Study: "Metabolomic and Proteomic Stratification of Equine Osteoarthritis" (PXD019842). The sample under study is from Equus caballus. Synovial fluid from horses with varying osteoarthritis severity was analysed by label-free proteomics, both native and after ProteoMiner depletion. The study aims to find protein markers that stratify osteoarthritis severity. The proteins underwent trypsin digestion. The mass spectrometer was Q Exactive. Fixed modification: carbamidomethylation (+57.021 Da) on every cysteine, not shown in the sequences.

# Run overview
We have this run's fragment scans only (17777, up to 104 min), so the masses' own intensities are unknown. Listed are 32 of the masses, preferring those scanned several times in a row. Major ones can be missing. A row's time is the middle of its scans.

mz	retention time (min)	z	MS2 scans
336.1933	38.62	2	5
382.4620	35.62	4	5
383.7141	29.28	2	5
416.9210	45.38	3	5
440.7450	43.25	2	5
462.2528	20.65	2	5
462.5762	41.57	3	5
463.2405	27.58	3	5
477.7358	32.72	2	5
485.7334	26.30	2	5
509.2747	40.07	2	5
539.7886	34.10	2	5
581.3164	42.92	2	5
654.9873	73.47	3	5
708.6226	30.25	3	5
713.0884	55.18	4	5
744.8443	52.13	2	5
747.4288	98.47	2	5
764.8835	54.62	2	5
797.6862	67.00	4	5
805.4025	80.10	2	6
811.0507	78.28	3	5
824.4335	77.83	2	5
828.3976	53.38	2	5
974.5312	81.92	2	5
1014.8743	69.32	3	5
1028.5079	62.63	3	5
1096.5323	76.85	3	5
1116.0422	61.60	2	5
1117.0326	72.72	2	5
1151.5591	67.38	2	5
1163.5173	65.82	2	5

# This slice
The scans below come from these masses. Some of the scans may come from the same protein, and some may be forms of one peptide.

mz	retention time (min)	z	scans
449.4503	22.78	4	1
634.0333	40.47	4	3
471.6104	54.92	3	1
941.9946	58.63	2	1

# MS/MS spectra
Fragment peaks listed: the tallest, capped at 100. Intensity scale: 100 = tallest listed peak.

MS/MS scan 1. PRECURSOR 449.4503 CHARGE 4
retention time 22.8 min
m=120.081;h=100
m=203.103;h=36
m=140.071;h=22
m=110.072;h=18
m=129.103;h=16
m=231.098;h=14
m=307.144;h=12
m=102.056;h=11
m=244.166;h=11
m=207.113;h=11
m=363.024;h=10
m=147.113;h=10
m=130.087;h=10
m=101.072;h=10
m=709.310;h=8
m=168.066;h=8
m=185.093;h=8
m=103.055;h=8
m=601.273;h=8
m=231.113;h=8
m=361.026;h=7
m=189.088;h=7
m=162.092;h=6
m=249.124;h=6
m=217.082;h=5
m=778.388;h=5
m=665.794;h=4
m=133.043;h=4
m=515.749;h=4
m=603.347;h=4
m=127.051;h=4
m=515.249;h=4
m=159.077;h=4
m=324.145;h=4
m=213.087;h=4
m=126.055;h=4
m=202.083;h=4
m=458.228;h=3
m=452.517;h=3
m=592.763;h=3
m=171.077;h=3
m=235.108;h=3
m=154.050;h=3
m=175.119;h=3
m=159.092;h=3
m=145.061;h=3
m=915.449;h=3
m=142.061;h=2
Peptide call: TEFSEGDNHDRTVCK 99%
Fragment annotation:
m/z 102.056: E immonium
m/z 110.072: H immonium
m/z 120.081: F immonium
m/z 129.103: y1-H2O
m/z 130.087: y1-NH3
m/z 133.043: C(cam) immonium
m/z 147.113: y1
m/z 189.088: SE-CO internal
m/z 203.103: a2
m/z 207.113: FS-CO internal
m/z 213.087: b2-H2O
m/z 217.082: SE internal
m/z 231.098: b2
m/z 235.108: FS internal
m/z 307.144: y2
m/z 458.228: y7++
m/z 515.249: y8++
m/z 515.749: y8++ iso1
m/z 592.763: y10-NH3++
m/z 601.273: y10++
m/z 665.794: y11++
m/z 709.310: y12++
m/z 778.388: y6
m/z 915.449: y7

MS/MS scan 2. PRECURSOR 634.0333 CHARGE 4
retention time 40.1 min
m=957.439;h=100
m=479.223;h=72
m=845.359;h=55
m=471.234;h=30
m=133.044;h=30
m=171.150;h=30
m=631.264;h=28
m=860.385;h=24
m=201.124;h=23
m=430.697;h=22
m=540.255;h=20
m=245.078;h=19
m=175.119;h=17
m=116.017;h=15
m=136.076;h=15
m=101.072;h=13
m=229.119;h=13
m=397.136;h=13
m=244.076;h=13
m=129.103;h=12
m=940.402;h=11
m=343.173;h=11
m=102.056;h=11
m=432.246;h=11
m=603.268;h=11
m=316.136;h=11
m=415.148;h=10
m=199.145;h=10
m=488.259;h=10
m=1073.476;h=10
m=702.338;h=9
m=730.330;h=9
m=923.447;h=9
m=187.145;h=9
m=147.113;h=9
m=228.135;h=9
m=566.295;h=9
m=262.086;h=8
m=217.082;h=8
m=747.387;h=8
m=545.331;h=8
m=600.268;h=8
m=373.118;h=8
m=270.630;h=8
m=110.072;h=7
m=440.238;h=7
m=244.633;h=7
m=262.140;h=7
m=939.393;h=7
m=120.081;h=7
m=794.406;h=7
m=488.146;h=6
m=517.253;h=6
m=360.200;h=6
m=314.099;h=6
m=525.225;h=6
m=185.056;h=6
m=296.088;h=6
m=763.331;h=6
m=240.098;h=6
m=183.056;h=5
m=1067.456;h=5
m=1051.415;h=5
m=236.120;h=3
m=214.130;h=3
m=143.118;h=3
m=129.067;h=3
Peptide call: RGEQCVDIDECTIPPYCHQR 99%
Fragment annotation:
m/z 101.072: Q immonium
m/z 102.056: E immonium
m/z 110.072: H immonium
m/z 133.044: C(cam) immonium
m/z 136.076: Y immonium
m/z 175.119: y1
m/z 201.124: DI-CO internal
m/z 214.130: b2
m/z 217.082: DE-CO internal
m/z 229.119: DI internal
m/z 236.120: b4++
m/z 244.076: CT-H2O internal
m/z 245.078: DE internal
m/z 262.086: CT internal
m/z 316.136: b5++
m/z 343.173: b3
m/z 430.697: y6++
m/z 440.238: y3
m/z 471.234: b4
m/z 479.223: y7++
m/z 600.268: y4
m/z 603.268: a5
m/z 631.264: b5
m/z 702.338: a6
m/z 730.330: b6
m/z 763.331: y5
m/z 845.359: b7
m/z 860.385: y6
m/z 957.439: y7
m/z 1073.476: b9

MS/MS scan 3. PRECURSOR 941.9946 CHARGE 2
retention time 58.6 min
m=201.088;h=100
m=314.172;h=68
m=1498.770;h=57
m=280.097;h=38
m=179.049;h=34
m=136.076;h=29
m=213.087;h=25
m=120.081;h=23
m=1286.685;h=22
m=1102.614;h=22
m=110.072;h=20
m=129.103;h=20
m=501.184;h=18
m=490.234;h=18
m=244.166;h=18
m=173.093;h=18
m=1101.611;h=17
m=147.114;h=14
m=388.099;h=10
Peptide call: AELAPDGQGATLRIPITC 90%
Fragment annotation:
m/z 173.093: a2
m/z 179.049: y1
m/z 201.088: b2
m/z 213.087: PD internal
m/z 280.097: y2
m/z 314.172: b3
m/z 490.234: y4
m/z 1101.611: y10
m/z 1102.614: y10 iso1
m/z 1286.685: y12
m/z 1498.770: y14

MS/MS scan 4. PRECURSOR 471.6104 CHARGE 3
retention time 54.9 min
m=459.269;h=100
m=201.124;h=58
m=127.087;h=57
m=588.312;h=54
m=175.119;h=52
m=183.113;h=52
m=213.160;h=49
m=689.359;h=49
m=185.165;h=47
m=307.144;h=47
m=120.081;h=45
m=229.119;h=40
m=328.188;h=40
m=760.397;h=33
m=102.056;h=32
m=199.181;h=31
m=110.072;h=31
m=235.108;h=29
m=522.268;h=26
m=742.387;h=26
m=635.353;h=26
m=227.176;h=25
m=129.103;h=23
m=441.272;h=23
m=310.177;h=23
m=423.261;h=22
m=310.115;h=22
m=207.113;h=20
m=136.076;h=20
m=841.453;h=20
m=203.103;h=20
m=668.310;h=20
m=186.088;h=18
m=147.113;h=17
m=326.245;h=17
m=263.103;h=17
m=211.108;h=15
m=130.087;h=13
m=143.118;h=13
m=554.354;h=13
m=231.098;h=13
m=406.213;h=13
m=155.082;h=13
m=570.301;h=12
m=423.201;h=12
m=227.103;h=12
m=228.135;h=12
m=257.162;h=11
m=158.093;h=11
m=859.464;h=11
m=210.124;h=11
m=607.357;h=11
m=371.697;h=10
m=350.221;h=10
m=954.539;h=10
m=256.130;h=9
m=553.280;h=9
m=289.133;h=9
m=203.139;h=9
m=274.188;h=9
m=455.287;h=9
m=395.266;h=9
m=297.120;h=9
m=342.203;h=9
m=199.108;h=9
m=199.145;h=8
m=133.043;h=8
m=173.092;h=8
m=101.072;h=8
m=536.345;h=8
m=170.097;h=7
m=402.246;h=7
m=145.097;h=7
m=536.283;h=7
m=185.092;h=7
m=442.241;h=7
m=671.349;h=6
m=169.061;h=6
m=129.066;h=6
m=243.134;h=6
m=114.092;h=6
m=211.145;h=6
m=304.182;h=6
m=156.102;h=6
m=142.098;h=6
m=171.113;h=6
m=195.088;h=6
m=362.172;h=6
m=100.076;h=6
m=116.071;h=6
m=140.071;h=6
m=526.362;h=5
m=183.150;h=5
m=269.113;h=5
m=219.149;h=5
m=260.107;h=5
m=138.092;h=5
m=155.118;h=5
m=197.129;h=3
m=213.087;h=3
Peptide call: EVVLLVATEGQVR 99%
Fragment annotation:
m/z 101.072: Q immonium
m/z 102.056: a1
m/z 158.093: y1-NH3
m/z 175.119: y1
m/z 201.124: a2
m/z 211.108: b2-H2O
m/z 229.119: b2
m/z 257.162: y2-NH3
m/z 274.188: y2
m/z 310.177: b3-H2O
m/z 326.245: VLL internal
m/z 328.188: b3
m/z 371.697: y7-H2O++
m/z 402.246: y3
m/z 423.261: b4-H2O
m/z 441.272: b4
m/z 442.241: y4-NH3
m/z 459.269: y4
m/z 526.362: a5
m/z 536.345: b5-H2O
m/z 554.354: b5
m/z 570.301: y5-H2O
m/z 588.312: y5
m/z 671.349: y6-H2O
m/z 689.359: y6
m/z 742.387: y7-H2O
m/z 760.397: y7
m/z 841.453: y8-H2O
m/z 859.464: y8

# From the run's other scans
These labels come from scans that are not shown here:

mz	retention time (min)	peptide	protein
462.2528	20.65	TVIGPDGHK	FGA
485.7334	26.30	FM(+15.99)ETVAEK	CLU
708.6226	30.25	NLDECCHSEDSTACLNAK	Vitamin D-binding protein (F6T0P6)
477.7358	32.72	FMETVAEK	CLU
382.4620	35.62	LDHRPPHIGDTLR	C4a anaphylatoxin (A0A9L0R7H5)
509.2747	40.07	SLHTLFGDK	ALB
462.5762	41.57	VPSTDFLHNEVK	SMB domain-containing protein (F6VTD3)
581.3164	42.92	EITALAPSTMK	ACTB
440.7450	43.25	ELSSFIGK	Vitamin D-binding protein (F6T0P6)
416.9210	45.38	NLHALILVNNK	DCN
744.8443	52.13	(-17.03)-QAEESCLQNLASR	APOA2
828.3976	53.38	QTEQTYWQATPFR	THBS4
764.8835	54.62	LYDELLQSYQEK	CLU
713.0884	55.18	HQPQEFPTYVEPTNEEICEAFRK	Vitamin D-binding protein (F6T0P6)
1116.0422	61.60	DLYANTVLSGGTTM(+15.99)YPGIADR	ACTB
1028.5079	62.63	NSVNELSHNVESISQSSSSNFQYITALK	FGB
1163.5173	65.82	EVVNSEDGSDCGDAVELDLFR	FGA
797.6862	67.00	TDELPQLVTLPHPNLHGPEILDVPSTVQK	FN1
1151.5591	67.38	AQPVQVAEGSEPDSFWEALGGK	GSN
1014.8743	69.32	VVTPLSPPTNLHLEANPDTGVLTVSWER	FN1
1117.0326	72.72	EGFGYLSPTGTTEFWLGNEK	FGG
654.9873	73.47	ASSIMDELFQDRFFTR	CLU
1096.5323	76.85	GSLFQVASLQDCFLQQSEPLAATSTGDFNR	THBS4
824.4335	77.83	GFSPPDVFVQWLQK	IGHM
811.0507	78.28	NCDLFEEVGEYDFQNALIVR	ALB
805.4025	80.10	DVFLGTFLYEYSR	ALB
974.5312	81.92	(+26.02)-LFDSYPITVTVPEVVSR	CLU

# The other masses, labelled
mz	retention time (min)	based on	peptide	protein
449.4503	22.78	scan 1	TEFSEGDNHDRTVCK	CLU
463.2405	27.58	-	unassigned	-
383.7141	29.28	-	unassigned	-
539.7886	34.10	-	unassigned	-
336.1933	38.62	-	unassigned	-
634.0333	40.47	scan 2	RGEQCVDIDECTIPPYCHQR	EFEMP1
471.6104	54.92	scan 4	EVVLLVATEGQVR	ACAN
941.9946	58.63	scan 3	AELAPDGQGATLRIPITC	BPIFA2
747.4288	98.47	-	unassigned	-